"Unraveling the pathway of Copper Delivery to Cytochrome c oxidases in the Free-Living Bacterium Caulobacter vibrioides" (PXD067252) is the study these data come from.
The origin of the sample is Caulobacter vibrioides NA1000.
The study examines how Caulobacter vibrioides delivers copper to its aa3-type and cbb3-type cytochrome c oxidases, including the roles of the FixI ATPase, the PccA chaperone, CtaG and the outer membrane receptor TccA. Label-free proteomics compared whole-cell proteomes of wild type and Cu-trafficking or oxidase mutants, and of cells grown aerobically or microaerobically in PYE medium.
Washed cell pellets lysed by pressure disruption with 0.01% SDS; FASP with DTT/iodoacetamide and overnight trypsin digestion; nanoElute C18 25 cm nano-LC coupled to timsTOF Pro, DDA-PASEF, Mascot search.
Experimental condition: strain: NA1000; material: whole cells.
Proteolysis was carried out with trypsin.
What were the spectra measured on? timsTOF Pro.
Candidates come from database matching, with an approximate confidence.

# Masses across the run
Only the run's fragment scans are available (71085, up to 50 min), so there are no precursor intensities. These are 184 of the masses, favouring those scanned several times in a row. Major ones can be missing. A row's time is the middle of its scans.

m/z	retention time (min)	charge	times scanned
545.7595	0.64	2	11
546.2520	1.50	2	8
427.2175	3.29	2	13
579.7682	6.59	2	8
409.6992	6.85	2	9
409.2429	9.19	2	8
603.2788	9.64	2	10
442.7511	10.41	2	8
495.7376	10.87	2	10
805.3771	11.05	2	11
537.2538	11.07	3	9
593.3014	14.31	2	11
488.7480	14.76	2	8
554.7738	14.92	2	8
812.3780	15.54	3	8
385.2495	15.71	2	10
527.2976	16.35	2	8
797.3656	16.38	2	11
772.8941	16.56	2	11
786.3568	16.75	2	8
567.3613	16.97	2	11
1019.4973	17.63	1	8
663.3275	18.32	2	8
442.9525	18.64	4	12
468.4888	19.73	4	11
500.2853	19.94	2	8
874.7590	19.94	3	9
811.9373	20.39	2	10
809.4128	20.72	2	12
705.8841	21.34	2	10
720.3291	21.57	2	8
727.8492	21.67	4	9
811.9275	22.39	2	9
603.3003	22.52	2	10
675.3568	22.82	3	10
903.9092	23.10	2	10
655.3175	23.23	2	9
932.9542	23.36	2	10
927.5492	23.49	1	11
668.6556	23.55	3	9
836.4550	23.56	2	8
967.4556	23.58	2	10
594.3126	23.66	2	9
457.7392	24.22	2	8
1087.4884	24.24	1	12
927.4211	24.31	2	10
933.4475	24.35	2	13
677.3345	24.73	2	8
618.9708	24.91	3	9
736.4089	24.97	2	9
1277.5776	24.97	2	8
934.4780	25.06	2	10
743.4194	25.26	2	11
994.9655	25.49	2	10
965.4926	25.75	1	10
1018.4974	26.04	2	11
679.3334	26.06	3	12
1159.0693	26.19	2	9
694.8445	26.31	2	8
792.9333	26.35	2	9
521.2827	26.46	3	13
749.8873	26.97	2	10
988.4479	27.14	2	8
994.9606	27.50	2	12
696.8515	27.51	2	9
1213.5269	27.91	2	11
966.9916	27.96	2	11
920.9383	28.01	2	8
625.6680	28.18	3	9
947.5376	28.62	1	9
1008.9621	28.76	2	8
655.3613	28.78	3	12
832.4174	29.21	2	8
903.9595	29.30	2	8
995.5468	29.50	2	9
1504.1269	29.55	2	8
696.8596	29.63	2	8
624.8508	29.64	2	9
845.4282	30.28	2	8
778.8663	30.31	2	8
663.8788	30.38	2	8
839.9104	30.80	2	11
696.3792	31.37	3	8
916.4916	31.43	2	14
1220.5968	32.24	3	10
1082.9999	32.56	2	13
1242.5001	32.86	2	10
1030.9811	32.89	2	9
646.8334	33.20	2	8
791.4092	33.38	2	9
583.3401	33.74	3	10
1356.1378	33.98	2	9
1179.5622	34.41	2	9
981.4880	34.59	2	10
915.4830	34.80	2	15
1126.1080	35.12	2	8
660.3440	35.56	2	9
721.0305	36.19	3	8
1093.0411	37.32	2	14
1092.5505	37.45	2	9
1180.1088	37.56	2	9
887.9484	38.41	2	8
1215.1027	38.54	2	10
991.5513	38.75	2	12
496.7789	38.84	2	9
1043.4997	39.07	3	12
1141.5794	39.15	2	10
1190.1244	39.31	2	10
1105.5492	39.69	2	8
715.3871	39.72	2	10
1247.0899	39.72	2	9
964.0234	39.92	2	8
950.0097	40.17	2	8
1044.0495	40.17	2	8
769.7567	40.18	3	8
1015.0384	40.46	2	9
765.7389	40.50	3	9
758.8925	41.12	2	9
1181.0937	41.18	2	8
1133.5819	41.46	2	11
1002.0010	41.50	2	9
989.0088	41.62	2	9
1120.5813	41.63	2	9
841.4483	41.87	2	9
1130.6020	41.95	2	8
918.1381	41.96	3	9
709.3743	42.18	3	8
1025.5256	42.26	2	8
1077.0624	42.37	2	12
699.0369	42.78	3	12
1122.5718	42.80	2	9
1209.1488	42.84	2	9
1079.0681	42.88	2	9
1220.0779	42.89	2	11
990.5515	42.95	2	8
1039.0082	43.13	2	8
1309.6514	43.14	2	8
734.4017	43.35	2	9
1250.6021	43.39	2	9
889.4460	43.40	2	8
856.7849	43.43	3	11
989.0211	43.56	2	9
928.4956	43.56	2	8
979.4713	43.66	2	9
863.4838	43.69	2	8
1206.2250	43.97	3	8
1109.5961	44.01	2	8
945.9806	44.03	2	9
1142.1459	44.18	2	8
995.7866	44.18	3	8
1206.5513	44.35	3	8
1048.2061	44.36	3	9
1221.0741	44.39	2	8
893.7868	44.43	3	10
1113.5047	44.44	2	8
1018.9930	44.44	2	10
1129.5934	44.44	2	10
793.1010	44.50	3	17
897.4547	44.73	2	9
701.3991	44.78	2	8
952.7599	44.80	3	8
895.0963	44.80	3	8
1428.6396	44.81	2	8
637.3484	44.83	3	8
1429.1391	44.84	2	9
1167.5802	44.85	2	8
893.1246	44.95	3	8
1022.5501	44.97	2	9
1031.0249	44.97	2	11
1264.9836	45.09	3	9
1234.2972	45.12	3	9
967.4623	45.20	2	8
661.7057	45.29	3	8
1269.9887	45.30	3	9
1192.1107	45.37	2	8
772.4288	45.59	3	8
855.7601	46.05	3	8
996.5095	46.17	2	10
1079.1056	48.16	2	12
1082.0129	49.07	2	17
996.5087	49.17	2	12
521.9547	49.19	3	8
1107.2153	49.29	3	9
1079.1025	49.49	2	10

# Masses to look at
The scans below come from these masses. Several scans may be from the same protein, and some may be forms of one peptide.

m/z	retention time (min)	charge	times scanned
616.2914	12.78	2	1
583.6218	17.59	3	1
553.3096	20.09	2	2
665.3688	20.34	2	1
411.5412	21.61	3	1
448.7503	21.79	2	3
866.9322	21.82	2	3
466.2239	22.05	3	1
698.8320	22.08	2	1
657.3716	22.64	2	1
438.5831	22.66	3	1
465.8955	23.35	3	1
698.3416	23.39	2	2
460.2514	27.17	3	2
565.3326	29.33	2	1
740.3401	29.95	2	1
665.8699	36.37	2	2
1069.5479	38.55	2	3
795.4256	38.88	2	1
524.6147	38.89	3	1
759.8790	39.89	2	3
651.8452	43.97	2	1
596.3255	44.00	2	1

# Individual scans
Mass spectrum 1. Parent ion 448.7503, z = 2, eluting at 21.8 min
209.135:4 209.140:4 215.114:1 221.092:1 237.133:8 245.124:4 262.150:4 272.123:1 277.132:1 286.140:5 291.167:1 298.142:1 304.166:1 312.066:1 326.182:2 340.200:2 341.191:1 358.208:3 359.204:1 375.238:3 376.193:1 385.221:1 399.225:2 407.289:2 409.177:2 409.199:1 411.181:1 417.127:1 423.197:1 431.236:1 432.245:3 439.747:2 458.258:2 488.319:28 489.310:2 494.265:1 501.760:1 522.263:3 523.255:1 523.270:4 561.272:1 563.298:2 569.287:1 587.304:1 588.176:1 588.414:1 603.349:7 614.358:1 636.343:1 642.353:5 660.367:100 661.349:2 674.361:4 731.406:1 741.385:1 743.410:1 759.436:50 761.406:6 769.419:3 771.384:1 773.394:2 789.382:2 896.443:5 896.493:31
Labelled peaks:
mz,ion
262.150,y2
375.238,y3
488.319,y4
603.349,y5
660.367,y6
759.436,y7
237.133,b2
409.177,b4
522.263,b5
245.124,y2-NH3
358.208,y3-NH3
642.353,y6-H2O
209.140,a2
439.747,prec-H2O²⁺
896.493,prec
272.123,int. VGD
286.140,int. GDI
399.225,int. GDIL
Sequence: HVGDILSR (99%)

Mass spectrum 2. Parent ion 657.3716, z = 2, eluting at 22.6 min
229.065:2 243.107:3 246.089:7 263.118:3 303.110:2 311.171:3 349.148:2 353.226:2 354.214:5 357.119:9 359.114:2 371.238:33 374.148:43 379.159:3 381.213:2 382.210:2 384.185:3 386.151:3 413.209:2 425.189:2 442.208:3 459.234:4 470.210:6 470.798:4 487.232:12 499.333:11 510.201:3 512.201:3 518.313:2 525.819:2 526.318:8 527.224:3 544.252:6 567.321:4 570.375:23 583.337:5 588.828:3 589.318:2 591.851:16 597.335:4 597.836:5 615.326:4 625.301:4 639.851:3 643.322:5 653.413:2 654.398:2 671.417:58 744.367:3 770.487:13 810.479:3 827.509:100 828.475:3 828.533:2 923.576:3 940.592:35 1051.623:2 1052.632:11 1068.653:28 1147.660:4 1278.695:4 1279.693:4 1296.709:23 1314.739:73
Labelled peaks:
mz,ion
371.238,y3
499.333,y4
570.375,y5
671.417,y6
770.487,y7
827.509,y8
940.592,y9
470.798,y9²⁺
1068.653,y10
591.851,y11²⁺
246.089,b2
374.148,b3
487.232,b4
544.252,b5
643.322,b6
744.367,b7
353.226,y3-H2O
354.214,y3-NH3
653.413,y6-H2O
654.398,y6-NH3
810.479,y8-NH3
923.576,y9-NH3
1051.623,y10-NH3
525.819,y10-H2O²⁺
526.318,y10-NH3²⁺
583.337,y11-NH3²⁺
229.065,b2-NH3
357.119,b3-NH3
470.210,b4-NH3
527.224,b5-NH3
625.301,b6-H2O
459.234,a4
615.326,a6
243.107,int. NQ
Sequence: MNQLGVTAKPVR (99%)

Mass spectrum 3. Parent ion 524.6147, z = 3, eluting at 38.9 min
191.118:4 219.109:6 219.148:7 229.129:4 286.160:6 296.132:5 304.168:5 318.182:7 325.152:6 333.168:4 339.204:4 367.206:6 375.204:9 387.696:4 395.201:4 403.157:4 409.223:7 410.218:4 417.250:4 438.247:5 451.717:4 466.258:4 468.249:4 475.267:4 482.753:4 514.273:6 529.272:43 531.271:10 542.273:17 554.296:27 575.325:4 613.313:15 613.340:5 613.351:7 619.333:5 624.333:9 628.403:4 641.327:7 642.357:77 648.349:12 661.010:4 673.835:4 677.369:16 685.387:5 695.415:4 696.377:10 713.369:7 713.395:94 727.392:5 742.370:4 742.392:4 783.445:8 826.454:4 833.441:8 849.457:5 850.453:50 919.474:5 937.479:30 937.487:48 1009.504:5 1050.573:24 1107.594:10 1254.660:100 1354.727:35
Labelled peaks:
mz,ion
375.204,y3
529.272,y5
642.357,y6
713.395,y7
850.453,y8
937.487,y9
1050.573,y10
1107.594,y11
554.296,y11²⁺
1254.660,y12
677.369,y13²⁺
318.182,b3
229.129,y2-NH3
919.474,y9-H2O
191.118,a2
304.168,int. VFG
339.204,int. ALAT[-18.0106]
395.201,int. GLSH
417.250,int. VFGL
Sequence: FAVFGLSHALAT[-18.0106]EAR (80%); alternatively FAVFGLSHALATE[-18.0106]AR (5%)
Same sequence; the site is what is uncertain.

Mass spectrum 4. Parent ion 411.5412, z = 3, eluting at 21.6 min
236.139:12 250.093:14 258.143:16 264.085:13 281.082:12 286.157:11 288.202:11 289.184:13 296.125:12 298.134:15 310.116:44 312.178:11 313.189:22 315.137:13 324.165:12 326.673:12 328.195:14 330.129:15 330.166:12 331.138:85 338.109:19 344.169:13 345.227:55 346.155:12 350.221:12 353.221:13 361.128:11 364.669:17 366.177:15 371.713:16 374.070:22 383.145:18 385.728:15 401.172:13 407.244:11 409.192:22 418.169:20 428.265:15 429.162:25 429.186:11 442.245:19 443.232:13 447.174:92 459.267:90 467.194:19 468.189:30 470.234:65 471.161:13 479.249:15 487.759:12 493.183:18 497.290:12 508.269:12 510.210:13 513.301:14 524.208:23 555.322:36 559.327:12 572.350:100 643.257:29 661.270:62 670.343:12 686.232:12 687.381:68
Labelled peaks:
mz,ion
288.202,y2
345.227,y3
459.267,y4
572.350,y5
687.381,y6
447.174,b4
661.270,b6
331.138,b6²⁺
328.195,y3-NH3
442.245,y4-NH3
555.322,y5-NH3
670.343,y6-NH3
429.162,b4-H2O
643.257,b6-H2O
310.116,int. GHD
330.129,int. DVD
Sequence: HGHDVDLNGLR (99%)

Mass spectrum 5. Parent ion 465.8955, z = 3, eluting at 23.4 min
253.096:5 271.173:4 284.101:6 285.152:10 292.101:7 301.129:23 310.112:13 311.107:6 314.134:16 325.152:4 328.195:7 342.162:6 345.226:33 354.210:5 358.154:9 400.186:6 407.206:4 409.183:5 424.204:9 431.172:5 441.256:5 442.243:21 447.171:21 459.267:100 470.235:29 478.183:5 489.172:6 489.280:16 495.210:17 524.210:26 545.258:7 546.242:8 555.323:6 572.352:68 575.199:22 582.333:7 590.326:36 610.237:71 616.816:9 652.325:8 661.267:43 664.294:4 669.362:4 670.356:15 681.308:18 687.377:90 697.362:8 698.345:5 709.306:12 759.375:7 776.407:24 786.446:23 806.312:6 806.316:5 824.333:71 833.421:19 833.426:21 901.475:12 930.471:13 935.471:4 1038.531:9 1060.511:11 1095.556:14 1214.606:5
Compared with scan 4, the neutral mass is about 163.06 Da heavier. Recurring here: scan 4's y3, y4, y5 and y6. Shifted by that mass: that scan's b4 to 610.237 (b5 here), b6 to 824.333 (b7 here).
Labelled peaks:
mz,ion
345.226,y3
459.267,y4
572.352,y5
687.377,y6
786.446,y7
901.475,y8
1038.531,y9
1095.556,y10
616.816,y11²⁺
301.129,b2
358.154,b3
495.210,b4
610.237,b5
709.306,b6
824.333,b7
271.173,y2-NH3
328.195,y3-NH3
441.256,y4-H2O
442.243,y4-NH3
555.323,y5-NH3
669.362,y6-H2O
670.356,y6-NH3
1214.606,y11-H2O
806.316,b7-H2O
681.308,a6
698.345,prec²⁺
310.112,int. GHD
400.186,int. DLNG
409.183,int. GHDV
447.171,int. HGHD
Sequence: YHGHDVDLNGLR (99%)

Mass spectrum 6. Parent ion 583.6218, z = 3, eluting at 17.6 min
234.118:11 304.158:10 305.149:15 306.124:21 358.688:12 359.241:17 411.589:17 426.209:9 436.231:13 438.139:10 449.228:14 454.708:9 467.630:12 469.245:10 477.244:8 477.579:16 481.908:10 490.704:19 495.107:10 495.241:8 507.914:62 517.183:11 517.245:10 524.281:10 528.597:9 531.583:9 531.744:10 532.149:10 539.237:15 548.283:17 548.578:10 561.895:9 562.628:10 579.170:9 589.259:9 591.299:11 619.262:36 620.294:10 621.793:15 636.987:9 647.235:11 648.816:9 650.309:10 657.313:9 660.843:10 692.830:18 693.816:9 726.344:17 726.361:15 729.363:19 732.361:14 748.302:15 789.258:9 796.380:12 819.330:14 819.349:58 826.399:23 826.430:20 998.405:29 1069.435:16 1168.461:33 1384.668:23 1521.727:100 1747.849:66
Labelled peaks:
mz,ion
359.241,y3
726.361,y6
477.244,y8²⁺
548.283,y10²⁺
621.793,y11²⁺
657.313,y12²⁺
1384.668,y13
692.830,y13²⁺
1521.727,y14
507.914,y14³⁺
436.231,b4
796.380,b8
648.816,y12-NH3²⁺
Sequence: VQHAAM[+15.9949]AAQVHDDIAR (99%)

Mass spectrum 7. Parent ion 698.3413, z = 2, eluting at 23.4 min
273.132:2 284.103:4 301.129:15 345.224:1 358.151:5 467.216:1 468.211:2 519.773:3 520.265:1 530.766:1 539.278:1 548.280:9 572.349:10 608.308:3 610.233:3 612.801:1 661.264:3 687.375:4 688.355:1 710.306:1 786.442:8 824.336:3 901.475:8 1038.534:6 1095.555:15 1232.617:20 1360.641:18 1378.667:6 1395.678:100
The same neutral mass as scan 5, in a different charge state and at about the same time. Recurring here: scan 5's b7, y3, y5, y6, y7, y8, y9 and y10.
Labelled peaks:
mz,ion
345.224,y3
572.349,y5
687.375,y6
786.442,y7
901.475,y8
1038.534,y9
519.773,y9²⁺
1095.555,y10
548.280,y10²⁺
1232.617,y11
301.129,b2
358.151,b3
610.233,b5
824.336,b7
539.278,y10-H2O²⁺
273.132,a2
1395.678,prec
Sequence: YHGHDVDLNGLR (99%)

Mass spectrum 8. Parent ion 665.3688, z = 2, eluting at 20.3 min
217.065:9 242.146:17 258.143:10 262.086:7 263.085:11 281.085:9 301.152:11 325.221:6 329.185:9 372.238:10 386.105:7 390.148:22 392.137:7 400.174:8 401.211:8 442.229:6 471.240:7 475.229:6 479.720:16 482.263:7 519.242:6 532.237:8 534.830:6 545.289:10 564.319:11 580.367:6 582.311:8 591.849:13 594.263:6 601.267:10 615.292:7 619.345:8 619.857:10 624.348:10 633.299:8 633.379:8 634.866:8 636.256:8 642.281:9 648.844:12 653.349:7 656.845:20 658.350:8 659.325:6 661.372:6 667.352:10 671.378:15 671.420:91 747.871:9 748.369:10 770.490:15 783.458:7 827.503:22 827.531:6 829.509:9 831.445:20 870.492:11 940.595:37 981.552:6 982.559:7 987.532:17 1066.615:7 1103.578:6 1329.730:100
Against scan 2, the neutral mass is about 15.99 Da heavier. The peaks in common include scan 2's y6, y7, y8, y9 and y11²⁺. Shifted by that mass: scan 2's b2 to 262.086, b3 to 390.148, b6 to 659.325.
Labelled peaks:
mz,ion
671.420,y6
770.490,y7
827.503,y8
940.595,y9
534.830,y10²⁺
591.849,y11²⁺
262.086,b2
390.148,b3
659.325,b6
1329.730,prec
258.143,int. GVT
325.221,int. KPV
Sequence: M[+15.9949]NQLGVTAKPVR (99%)

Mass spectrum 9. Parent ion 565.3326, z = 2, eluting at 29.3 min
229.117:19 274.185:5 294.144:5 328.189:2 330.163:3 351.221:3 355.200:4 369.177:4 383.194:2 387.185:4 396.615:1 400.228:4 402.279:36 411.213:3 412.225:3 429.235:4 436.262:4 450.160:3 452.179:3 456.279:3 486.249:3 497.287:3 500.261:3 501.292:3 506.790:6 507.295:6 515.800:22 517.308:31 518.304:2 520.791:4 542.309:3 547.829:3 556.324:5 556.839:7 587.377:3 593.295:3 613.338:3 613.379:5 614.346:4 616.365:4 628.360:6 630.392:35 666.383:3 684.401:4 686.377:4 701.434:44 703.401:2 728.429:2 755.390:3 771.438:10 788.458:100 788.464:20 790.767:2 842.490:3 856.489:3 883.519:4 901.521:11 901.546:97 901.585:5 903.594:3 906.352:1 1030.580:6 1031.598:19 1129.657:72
Labelled peaks:
mz,ion
274.185,y2
402.279,y3
517.308,y4
630.392,y5
701.434,y6
351.221,y6²⁺
788.464,y7
901.546,y8
1030.580,y9
515.800,y9²⁺
229.117,b2
429.235,b4
856.489,b8
684.401,y6-NH3
771.438,y7-NH3
883.519,y8-H2O
506.790,y9-H2O²⁺
507.295,y9-NH3²⁺
556.324,prec-H2O²⁺
1129.657,prec
330.163,int. ELS
387.185,int. SALD
456.279,int. LDKV
Sequence: VELSALDKVR (99%)

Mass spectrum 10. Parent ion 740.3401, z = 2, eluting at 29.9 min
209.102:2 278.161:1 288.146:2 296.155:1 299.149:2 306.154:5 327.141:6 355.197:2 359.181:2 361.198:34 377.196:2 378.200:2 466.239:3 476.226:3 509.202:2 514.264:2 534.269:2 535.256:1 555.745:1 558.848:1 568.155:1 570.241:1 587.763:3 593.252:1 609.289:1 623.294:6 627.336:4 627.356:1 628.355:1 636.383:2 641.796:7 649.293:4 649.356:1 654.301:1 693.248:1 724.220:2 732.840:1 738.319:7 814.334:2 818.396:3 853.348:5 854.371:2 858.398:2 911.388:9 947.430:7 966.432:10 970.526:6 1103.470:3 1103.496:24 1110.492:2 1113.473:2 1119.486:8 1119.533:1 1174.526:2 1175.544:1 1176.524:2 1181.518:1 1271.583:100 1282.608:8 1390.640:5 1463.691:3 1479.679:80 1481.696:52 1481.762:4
Labelled peaks:
mz,ion
361.198,y2
476.226,y3
623.294,y4
738.319,y5
853.348,y6
966.432,y7
1103.496,y8
1174.526,y9
587.763,y9²⁺
1271.583,y10
209.102,b2
306.154,b3
377.196,b4
627.336,b6
1119.486,b10
1390.640,y11-H2O
288.146,b3-H2O
359.181,b4-H2O
278.161,a3
1479.679,prec
534.269,int. PAHLD
649.293,int. PAHLDD
Sequence: AHPAHLDDFDWR (99%)

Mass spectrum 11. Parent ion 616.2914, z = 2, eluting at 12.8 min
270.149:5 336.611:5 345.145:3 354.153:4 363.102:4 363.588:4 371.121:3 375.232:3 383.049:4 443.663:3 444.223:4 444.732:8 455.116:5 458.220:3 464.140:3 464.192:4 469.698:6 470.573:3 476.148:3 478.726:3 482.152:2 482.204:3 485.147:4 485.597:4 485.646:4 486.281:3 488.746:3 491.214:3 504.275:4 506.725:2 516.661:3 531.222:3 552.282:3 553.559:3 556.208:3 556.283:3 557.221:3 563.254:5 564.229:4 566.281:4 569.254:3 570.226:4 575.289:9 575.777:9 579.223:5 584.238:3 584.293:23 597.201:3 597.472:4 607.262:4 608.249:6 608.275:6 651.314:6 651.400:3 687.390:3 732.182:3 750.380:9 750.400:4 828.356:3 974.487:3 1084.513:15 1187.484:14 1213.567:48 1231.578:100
Labelled peaks:
mz,ion
375.232,y3
504.275,y4
651.314,y5
750.380,y6
444.223,y7²⁺
974.487,y8
345.145,b3
482.204,b4
478.726,y8-H2O²⁺
1084.513,y9-H2O
464.192,b4-H2O
563.254,b5-H2O
584.293,prec-CH4SO²⁺
1231.578,prec
Sequence: EQSHVM[+15.9949]ETVR (90%)

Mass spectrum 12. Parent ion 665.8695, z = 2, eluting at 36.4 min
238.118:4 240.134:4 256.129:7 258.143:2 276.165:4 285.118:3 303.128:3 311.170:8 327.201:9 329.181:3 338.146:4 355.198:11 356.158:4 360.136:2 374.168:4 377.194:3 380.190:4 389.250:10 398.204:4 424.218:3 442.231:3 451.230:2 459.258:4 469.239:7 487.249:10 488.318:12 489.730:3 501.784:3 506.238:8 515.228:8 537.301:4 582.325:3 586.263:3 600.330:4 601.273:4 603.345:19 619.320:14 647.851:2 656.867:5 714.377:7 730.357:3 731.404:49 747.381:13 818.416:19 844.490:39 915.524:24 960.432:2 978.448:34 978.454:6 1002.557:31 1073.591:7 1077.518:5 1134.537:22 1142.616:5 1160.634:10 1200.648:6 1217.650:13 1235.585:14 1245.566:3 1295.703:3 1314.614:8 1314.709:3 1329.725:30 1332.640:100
Labelled peaks:
mz,ion
276.165,y2
389.250,y3
488.318,y4
603.345,y5
731.404,y6
844.490,y7
915.524,y8
1002.557,y9
501.784,y9²⁺
1073.591,y10
537.301,y10²⁺
1160.634,y11
1217.650,y12
258.143,b3
329.181,b4
487.249,b6
600.330,b7
714.377,y6-NH3
1142.616,y11-H2O
240.134,b3-H2O
311.170,b4-H2O
398.204,b5-H2O
469.239,b6-H2O
582.325,b7-H2O
459.258,a6
656.867,prec-H2O²⁺
303.128,int. GSAS
Sequence: IGSASAIQDVLTR (99%)

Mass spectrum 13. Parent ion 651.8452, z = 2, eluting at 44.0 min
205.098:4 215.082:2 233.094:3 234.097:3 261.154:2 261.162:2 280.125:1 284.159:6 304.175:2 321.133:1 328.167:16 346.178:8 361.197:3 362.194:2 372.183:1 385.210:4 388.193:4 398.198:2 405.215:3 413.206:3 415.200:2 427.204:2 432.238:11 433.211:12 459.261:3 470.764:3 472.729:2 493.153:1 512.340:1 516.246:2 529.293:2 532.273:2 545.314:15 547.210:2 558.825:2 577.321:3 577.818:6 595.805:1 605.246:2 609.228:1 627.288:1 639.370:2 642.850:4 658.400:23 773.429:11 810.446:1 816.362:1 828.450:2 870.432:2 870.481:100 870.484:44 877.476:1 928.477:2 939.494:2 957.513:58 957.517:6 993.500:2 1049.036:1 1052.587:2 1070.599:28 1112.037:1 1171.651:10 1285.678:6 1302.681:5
Labelled peaks:
mz,ion
361.197,y2
432.238,y3
545.314,y4
658.400,y5
773.429,y6
870.484,y7
957.517,y8
1070.599,y9
1171.651,y10
233.094,b2
346.178,b3
433.211,b4
939.494,y8-H2O
1052.587,y9-H2O
577.321,y10-H2O²⁺
577.818,y10-NH3²⁺
215.082,b2-H2O
328.167,b3-H2O
415.200,b4-H2O
627.288,b6-H2O
205.098,a2
405.215,a4
642.850,prec-H2O²⁺
1302.681,prec
413.206,int. LSPD
Sequence: MTLSPDLLAWR (99%)

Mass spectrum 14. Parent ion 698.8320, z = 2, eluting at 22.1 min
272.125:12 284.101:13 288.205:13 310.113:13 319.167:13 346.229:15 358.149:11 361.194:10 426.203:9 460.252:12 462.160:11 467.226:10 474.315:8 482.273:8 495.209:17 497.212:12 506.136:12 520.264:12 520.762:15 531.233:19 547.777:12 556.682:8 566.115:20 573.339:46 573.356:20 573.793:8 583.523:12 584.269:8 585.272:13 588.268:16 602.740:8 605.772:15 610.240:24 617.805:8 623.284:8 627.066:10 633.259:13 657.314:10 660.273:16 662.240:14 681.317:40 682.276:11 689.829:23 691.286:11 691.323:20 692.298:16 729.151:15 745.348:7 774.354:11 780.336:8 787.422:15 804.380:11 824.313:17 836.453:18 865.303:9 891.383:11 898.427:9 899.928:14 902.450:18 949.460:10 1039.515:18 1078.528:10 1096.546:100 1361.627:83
Against scan 7, this peptide measures about 0.98 Da heavier. The peaks in common include scan 7's b3 and b5. Shifted by that mass, divided by the ion's charge: that scan's y5 to 573.339, y7 to 787.422, y8 to 902.450, y9 to 1039.515, y9²⁺ to 520.264.
Labelled peaks:
mz,ion
288.205,y2
460.252,y4
573.339,y5
787.422,y7
902.450,y8
1039.515,y9
520.264,y9²⁺
1096.546,y10
358.149,b3
495.209,b4
610.240,b5
1078.528,y10-H2O
691.286,b6-H2O
689.829,prec-H2O²⁺
310.113,int. GHD
520.762,y9²⁺ 13C
Sequence: YHGHDVDLN[+0.9840]GLR (85%); alternatively anything else (15%)

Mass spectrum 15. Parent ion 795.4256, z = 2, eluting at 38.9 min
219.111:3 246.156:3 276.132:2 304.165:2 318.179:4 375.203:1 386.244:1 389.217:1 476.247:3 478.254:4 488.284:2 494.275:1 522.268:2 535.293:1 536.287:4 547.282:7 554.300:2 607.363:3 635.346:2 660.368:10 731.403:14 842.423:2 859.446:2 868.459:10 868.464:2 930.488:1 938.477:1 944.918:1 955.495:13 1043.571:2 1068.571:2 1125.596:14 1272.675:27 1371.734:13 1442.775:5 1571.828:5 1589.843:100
Labelled peaks:
mz,ion
246.156,y2
375.203,y3
476.247,y4
547.282,y5
660.368,y6
731.403,y7
868.464,y8
955.495,y9
478.254,y9²⁺
1068.571,y10
1125.596,y11
1272.675,y12
1371.734,y13
1442.775,y14
219.111,b2
318.179,b3
522.268,b5
635.346,b6
859.446,b8
930.488,b9
1043.571,b10
938.477,y9-NH3
554.300,y11-H2O²⁺
494.275,a5
607.363,a6
1589.843,prec
304.165,int. VFG
Sequence: FAVFGLSHALATEAR (99%)

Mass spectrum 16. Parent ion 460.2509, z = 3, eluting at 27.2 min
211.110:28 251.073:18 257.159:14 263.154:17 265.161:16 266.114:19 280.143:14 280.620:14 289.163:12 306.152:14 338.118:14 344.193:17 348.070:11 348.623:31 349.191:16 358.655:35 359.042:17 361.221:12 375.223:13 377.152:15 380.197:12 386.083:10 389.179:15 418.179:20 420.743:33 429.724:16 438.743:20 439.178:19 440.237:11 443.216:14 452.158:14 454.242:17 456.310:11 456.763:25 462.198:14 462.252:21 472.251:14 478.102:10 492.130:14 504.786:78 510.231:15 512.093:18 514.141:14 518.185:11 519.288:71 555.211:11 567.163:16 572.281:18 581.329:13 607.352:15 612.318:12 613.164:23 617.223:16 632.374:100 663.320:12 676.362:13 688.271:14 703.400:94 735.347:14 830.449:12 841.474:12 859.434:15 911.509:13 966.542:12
Labelled peaks:
mz,ion
361.221,y3
519.288,y5
632.374,y6
703.400,y7
420.743,y8²⁺
911.509,y9
504.786,y10²⁺
257.159,y2-NH3
344.193,y3-NH3
581.329,y12-NH3²⁺
454.242,prec-H2O³⁺
280.143,int. AHA
Sequence: AEGLPAHALSASVR (99%)

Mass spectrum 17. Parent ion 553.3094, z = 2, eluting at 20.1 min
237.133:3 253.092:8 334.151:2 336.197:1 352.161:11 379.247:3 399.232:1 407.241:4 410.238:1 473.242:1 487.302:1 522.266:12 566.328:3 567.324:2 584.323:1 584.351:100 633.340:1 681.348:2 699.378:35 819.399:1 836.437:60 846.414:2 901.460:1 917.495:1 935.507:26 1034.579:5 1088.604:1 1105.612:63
Labelled peaks:
mz,ion
487.302,y5
584.351,y6
699.378,y7
836.437,y8
935.507,y9
1034.579,y10
407.241,b4
522.266,b5
399.232,y4-NH3
567.324,y6-NH3
917.495,y9-H2O
379.247,a4
1105.612,prec
237.133,int. VH
253.092,int. HD
352.161,int. VHD
410.238,int. PALGA
Sequence: AVVHDPALGAR (99%)

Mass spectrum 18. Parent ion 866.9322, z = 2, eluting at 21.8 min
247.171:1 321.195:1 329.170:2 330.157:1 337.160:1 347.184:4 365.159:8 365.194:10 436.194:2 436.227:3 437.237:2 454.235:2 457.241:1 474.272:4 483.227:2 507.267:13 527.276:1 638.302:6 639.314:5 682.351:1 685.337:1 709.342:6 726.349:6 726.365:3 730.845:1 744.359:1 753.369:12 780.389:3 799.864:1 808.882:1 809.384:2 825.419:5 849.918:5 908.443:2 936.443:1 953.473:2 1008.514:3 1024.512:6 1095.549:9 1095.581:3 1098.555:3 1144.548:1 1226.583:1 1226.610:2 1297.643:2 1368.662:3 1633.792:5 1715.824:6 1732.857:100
Relative to scan 6, the neutral mass is about 15.99 Da lighter. Shared peaks include that scan's b4 and y6. Moved by the same mass: scan 6's b8 to 780.389, y13 to 1368.662.
Labelled peaks:
mz,ion
474.272,y4
726.349,y6
825.419,y7
953.473,y8
1024.512,y9
1095.549,y10
1226.583,y11
1297.643,y12
1368.662,y13
753.369,y14²⁺
1633.792,y15
365.194,b3
436.227,b4
507.267,b5
638.302,b6
709.342,b7
780.389,b8
908.443,b9
1144.548,b11
744.359,b14²⁺
457.241,y4-NH3
936.443,y8-NH3
808.882,y15-NH3²⁺
347.184,b3-H2O
1732.857,prec
337.160,int. QHA
809.384,y15-NH3²⁺ 13C
Sequence: VQHAAMAAQVHDDIAR (99%)

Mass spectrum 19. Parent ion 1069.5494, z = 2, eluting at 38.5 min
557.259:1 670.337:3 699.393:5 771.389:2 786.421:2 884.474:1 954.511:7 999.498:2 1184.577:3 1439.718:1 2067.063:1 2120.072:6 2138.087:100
Labelled peaks:
mz,ion
699.393,y5
786.421,y6
954.511,y8
2067.063,y19
557.259,b6
670.337,b7
771.389,b8
884.474,b9
999.498,b10
1184.577,b12
1439.718,b15
2138.087,prec
Sequence: APTEGTITLDGQPASPQLWR (90%)

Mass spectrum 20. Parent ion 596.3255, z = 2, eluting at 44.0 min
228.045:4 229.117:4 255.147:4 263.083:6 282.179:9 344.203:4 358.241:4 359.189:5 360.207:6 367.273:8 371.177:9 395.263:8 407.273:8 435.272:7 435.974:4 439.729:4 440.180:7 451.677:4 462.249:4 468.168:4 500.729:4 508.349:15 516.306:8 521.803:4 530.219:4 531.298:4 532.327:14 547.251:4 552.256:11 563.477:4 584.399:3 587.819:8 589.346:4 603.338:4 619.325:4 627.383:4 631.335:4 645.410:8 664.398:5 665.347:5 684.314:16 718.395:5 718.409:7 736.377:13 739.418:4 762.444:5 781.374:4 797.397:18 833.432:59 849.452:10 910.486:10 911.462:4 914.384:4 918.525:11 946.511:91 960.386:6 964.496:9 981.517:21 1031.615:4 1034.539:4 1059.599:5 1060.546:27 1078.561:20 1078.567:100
Labelled peaks:
mz,ion
547.251,y4
684.314,y5
797.397,y6
910.486,y7
981.517,y8
1078.567,y9
282.179,b3
395.263,b4
508.349,b5
645.410,b6
946.511,b8
1059.599,b9
229.117,y2-NH3
530.219,y4-NH3
964.496,y8-NH3
1060.546,y9-H2O
367.273,a4
918.525,a8
587.819,prec-NH3²⁺
435.272,int. AILH
532.327,int. PAILH
552.256,int. LHWD
718.409,int. PAILHW
Sequence: LPAILHWDLN (90%)

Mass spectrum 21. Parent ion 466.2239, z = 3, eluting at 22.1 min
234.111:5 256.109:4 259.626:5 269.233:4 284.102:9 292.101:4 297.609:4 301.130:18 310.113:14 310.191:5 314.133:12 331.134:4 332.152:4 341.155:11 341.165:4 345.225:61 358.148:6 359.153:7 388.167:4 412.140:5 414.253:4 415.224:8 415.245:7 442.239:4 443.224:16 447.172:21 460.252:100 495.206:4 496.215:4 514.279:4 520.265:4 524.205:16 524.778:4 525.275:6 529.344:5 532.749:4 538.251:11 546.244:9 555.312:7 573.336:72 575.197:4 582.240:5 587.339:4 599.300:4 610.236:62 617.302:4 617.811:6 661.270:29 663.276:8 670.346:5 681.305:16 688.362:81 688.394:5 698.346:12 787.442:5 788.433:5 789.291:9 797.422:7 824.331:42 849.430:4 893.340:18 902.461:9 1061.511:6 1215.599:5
Same neutral mass as scan 14, at another charge and at about the same time. Shared peaks include that scan's b3, b4, b5, y4, y5, y8 and y9²⁺.
Labelled peaks:
mz,ion
345.225,y3
460.252,y4
573.336,y5
688.362,y6
787.442,y7
902.461,y8
520.265,y9²⁺
617.302,y11²⁺
301.130,b2
358.148,b3
495.206,b4
610.236,b5
824.331,b7
442.239,y4-H2O
443.224,y4-NH3
670.346,y6-H2O
1215.599,y11-H2O
582.240,a5
310.113,int. GHD
447.172,int. HGHD
Sequence: YHGHDVDLN[+0.9840]GLR (99%)

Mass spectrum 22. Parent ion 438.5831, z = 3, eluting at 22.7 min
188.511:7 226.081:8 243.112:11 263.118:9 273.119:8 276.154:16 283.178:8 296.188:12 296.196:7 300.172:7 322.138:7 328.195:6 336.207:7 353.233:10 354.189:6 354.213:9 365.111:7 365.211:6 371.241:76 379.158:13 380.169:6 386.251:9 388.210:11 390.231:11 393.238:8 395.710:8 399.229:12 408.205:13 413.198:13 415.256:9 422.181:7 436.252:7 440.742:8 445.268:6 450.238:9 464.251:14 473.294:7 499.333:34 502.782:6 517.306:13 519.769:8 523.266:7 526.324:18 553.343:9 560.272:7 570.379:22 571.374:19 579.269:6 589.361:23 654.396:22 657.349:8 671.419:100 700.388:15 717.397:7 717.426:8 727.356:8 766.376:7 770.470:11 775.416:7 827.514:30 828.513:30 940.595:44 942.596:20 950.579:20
The same neutral mass as scan 2, in a different charge state and at about the same time. Shared peaks include that scan's y3, y4, y5, y6, y8 and y9.
Labelled peaks:
mz,ion
371.241,y3
499.333,y4
570.379,y5
671.419,y6
336.207,y6²⁺
827.514,y8
940.595,y9
353.233,y3-H2O
354.213,y3-NH3
553.343,y5-NH3
654.396,y6-NH3
526.324,y10-NH3²⁺
727.356,b7-NH3
828.513,y8 13C
Sequence: MNQLGVTAKPVR (99%)

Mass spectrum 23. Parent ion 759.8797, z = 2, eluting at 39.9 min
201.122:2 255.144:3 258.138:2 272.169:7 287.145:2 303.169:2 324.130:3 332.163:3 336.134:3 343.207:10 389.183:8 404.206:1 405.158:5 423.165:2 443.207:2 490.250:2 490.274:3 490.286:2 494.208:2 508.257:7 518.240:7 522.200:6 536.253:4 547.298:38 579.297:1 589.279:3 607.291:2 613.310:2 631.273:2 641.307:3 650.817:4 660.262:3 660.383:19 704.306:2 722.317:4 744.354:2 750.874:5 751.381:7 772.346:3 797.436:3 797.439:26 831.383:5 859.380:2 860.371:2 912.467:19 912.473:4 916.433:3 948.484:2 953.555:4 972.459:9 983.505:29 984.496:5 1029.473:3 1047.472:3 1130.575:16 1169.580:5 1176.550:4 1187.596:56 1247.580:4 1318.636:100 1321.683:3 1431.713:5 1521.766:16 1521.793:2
Labelled peaks:
mz,ion
272.169,y2
343.207,y3
490.274,y4
547.298,y5
660.383,y6
797.439,y7
912.467,y8
983.505,y9
1130.575,y10
1187.596,y11
1318.636,y12
1431.713,y13
201.122,b2
332.163,b3
389.183,b4
536.253,b5
607.291,b6
722.317,b7
859.380,b8
972.459,b9
1029.473,b10
1176.550,b11
1247.580,b12
255.144,y2-NH3
1169.580,y11-H2O
650.817,y12-H2O²⁺
518.240,b5-H2O
589.279,b6-H2O
704.306,b7-H2O
508.257,a5
579.297,a6
831.383,a8
750.874,prec-H2O²⁺
324.130,int. ADH
751.381,prec-H2O²⁺ 13C
Sequence: SIMGFADHLGFAPR (99%)

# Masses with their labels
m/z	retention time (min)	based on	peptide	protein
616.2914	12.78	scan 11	EQSHVM[+15.9949]ETVR	cdzA
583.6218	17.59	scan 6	VQHAAM[+15.9949]AAQVHDDIAR	cdzA
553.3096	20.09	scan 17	AVVHDPALGAR	cdzA
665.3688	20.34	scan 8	M[+15.9949]NQLGVTAKPVR	D-xylose 1-dehydrogenase (A0A0H3CBY5)
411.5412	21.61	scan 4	HGHDVDLNGLR	cdzA
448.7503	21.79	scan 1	HVGDILSR	cdzA
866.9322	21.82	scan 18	VQHAAMAAQVHDDIAR	cdzA
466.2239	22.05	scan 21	YHGHDVDLN[+0.9840]GLR	cdzA
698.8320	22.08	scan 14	YHGHDVDLN[+0.9840]GLR	cdzA
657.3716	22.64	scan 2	MNQLGVTAKPVR	D-xylose 1-dehydrogenase (A0A0H3CBY5)
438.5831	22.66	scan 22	MNQLGVTAKPVR	D-xylose 1-dehydrogenase (A0A0H3CBY5)
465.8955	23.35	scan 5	YHGHDVDLNGLR	cdzA
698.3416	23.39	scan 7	YHGHDVDLNGLR	cdzA
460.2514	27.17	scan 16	AEGLPAHALSASVR	hisD
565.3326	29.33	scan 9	VELSALDKVR	cdzA
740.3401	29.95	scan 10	AHPAHLDDFDWR	EcsC family protein (A0A0H3CAB3)
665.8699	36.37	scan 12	IGSASAIQDVLTR	cdzA
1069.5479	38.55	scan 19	APTEGTITLDGQPASPQLWR	cdzA
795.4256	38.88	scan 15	FAVFGLSHALATEAR	D-xylose 1-dehydrogenase (A0A0H3CBY5)
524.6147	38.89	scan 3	FAVFGLSHALAT[-18.0106]EAR (site uncertain)	D-xylose 1-dehydrogenase (A0A0H3CBY5)
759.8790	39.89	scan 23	SIMGFADHLGFAPR	cdzA
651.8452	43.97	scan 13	MTLSPDLLAWR	EcsC family protein (A0A0H3CAB3)
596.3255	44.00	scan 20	LPAILHWDLN	cdzA

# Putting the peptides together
- Scans 1, 4, 5, 6, 7, 9, 11, 12, 14, 17, 18, 19, 20, 21 and 23: 11 peptides of Type I secretion protein CdzA, transmembrane ATPase/peptidase (cdzA, A0A0H3C646). These scans cover residues 50-61, 75-88, 92-111, 124-134, 276-296, 358-367, 550-569 and 605-620 of its 726 residues.
- Scans 2, 3, 8, 15 and 22: 2 peptides of D-xylose 1-dehydrogenase (CCNA_03279, A0A0H3CBY5). These scans cover residues 52-63 and 162-176 of its 278 residues.
- Scans 10 and 13: 2 peptides of EcsC family protein (CCNA_01786, A0A0H3CAB3). These scans cover residues 1-11 and 168-179 of its 246 residues.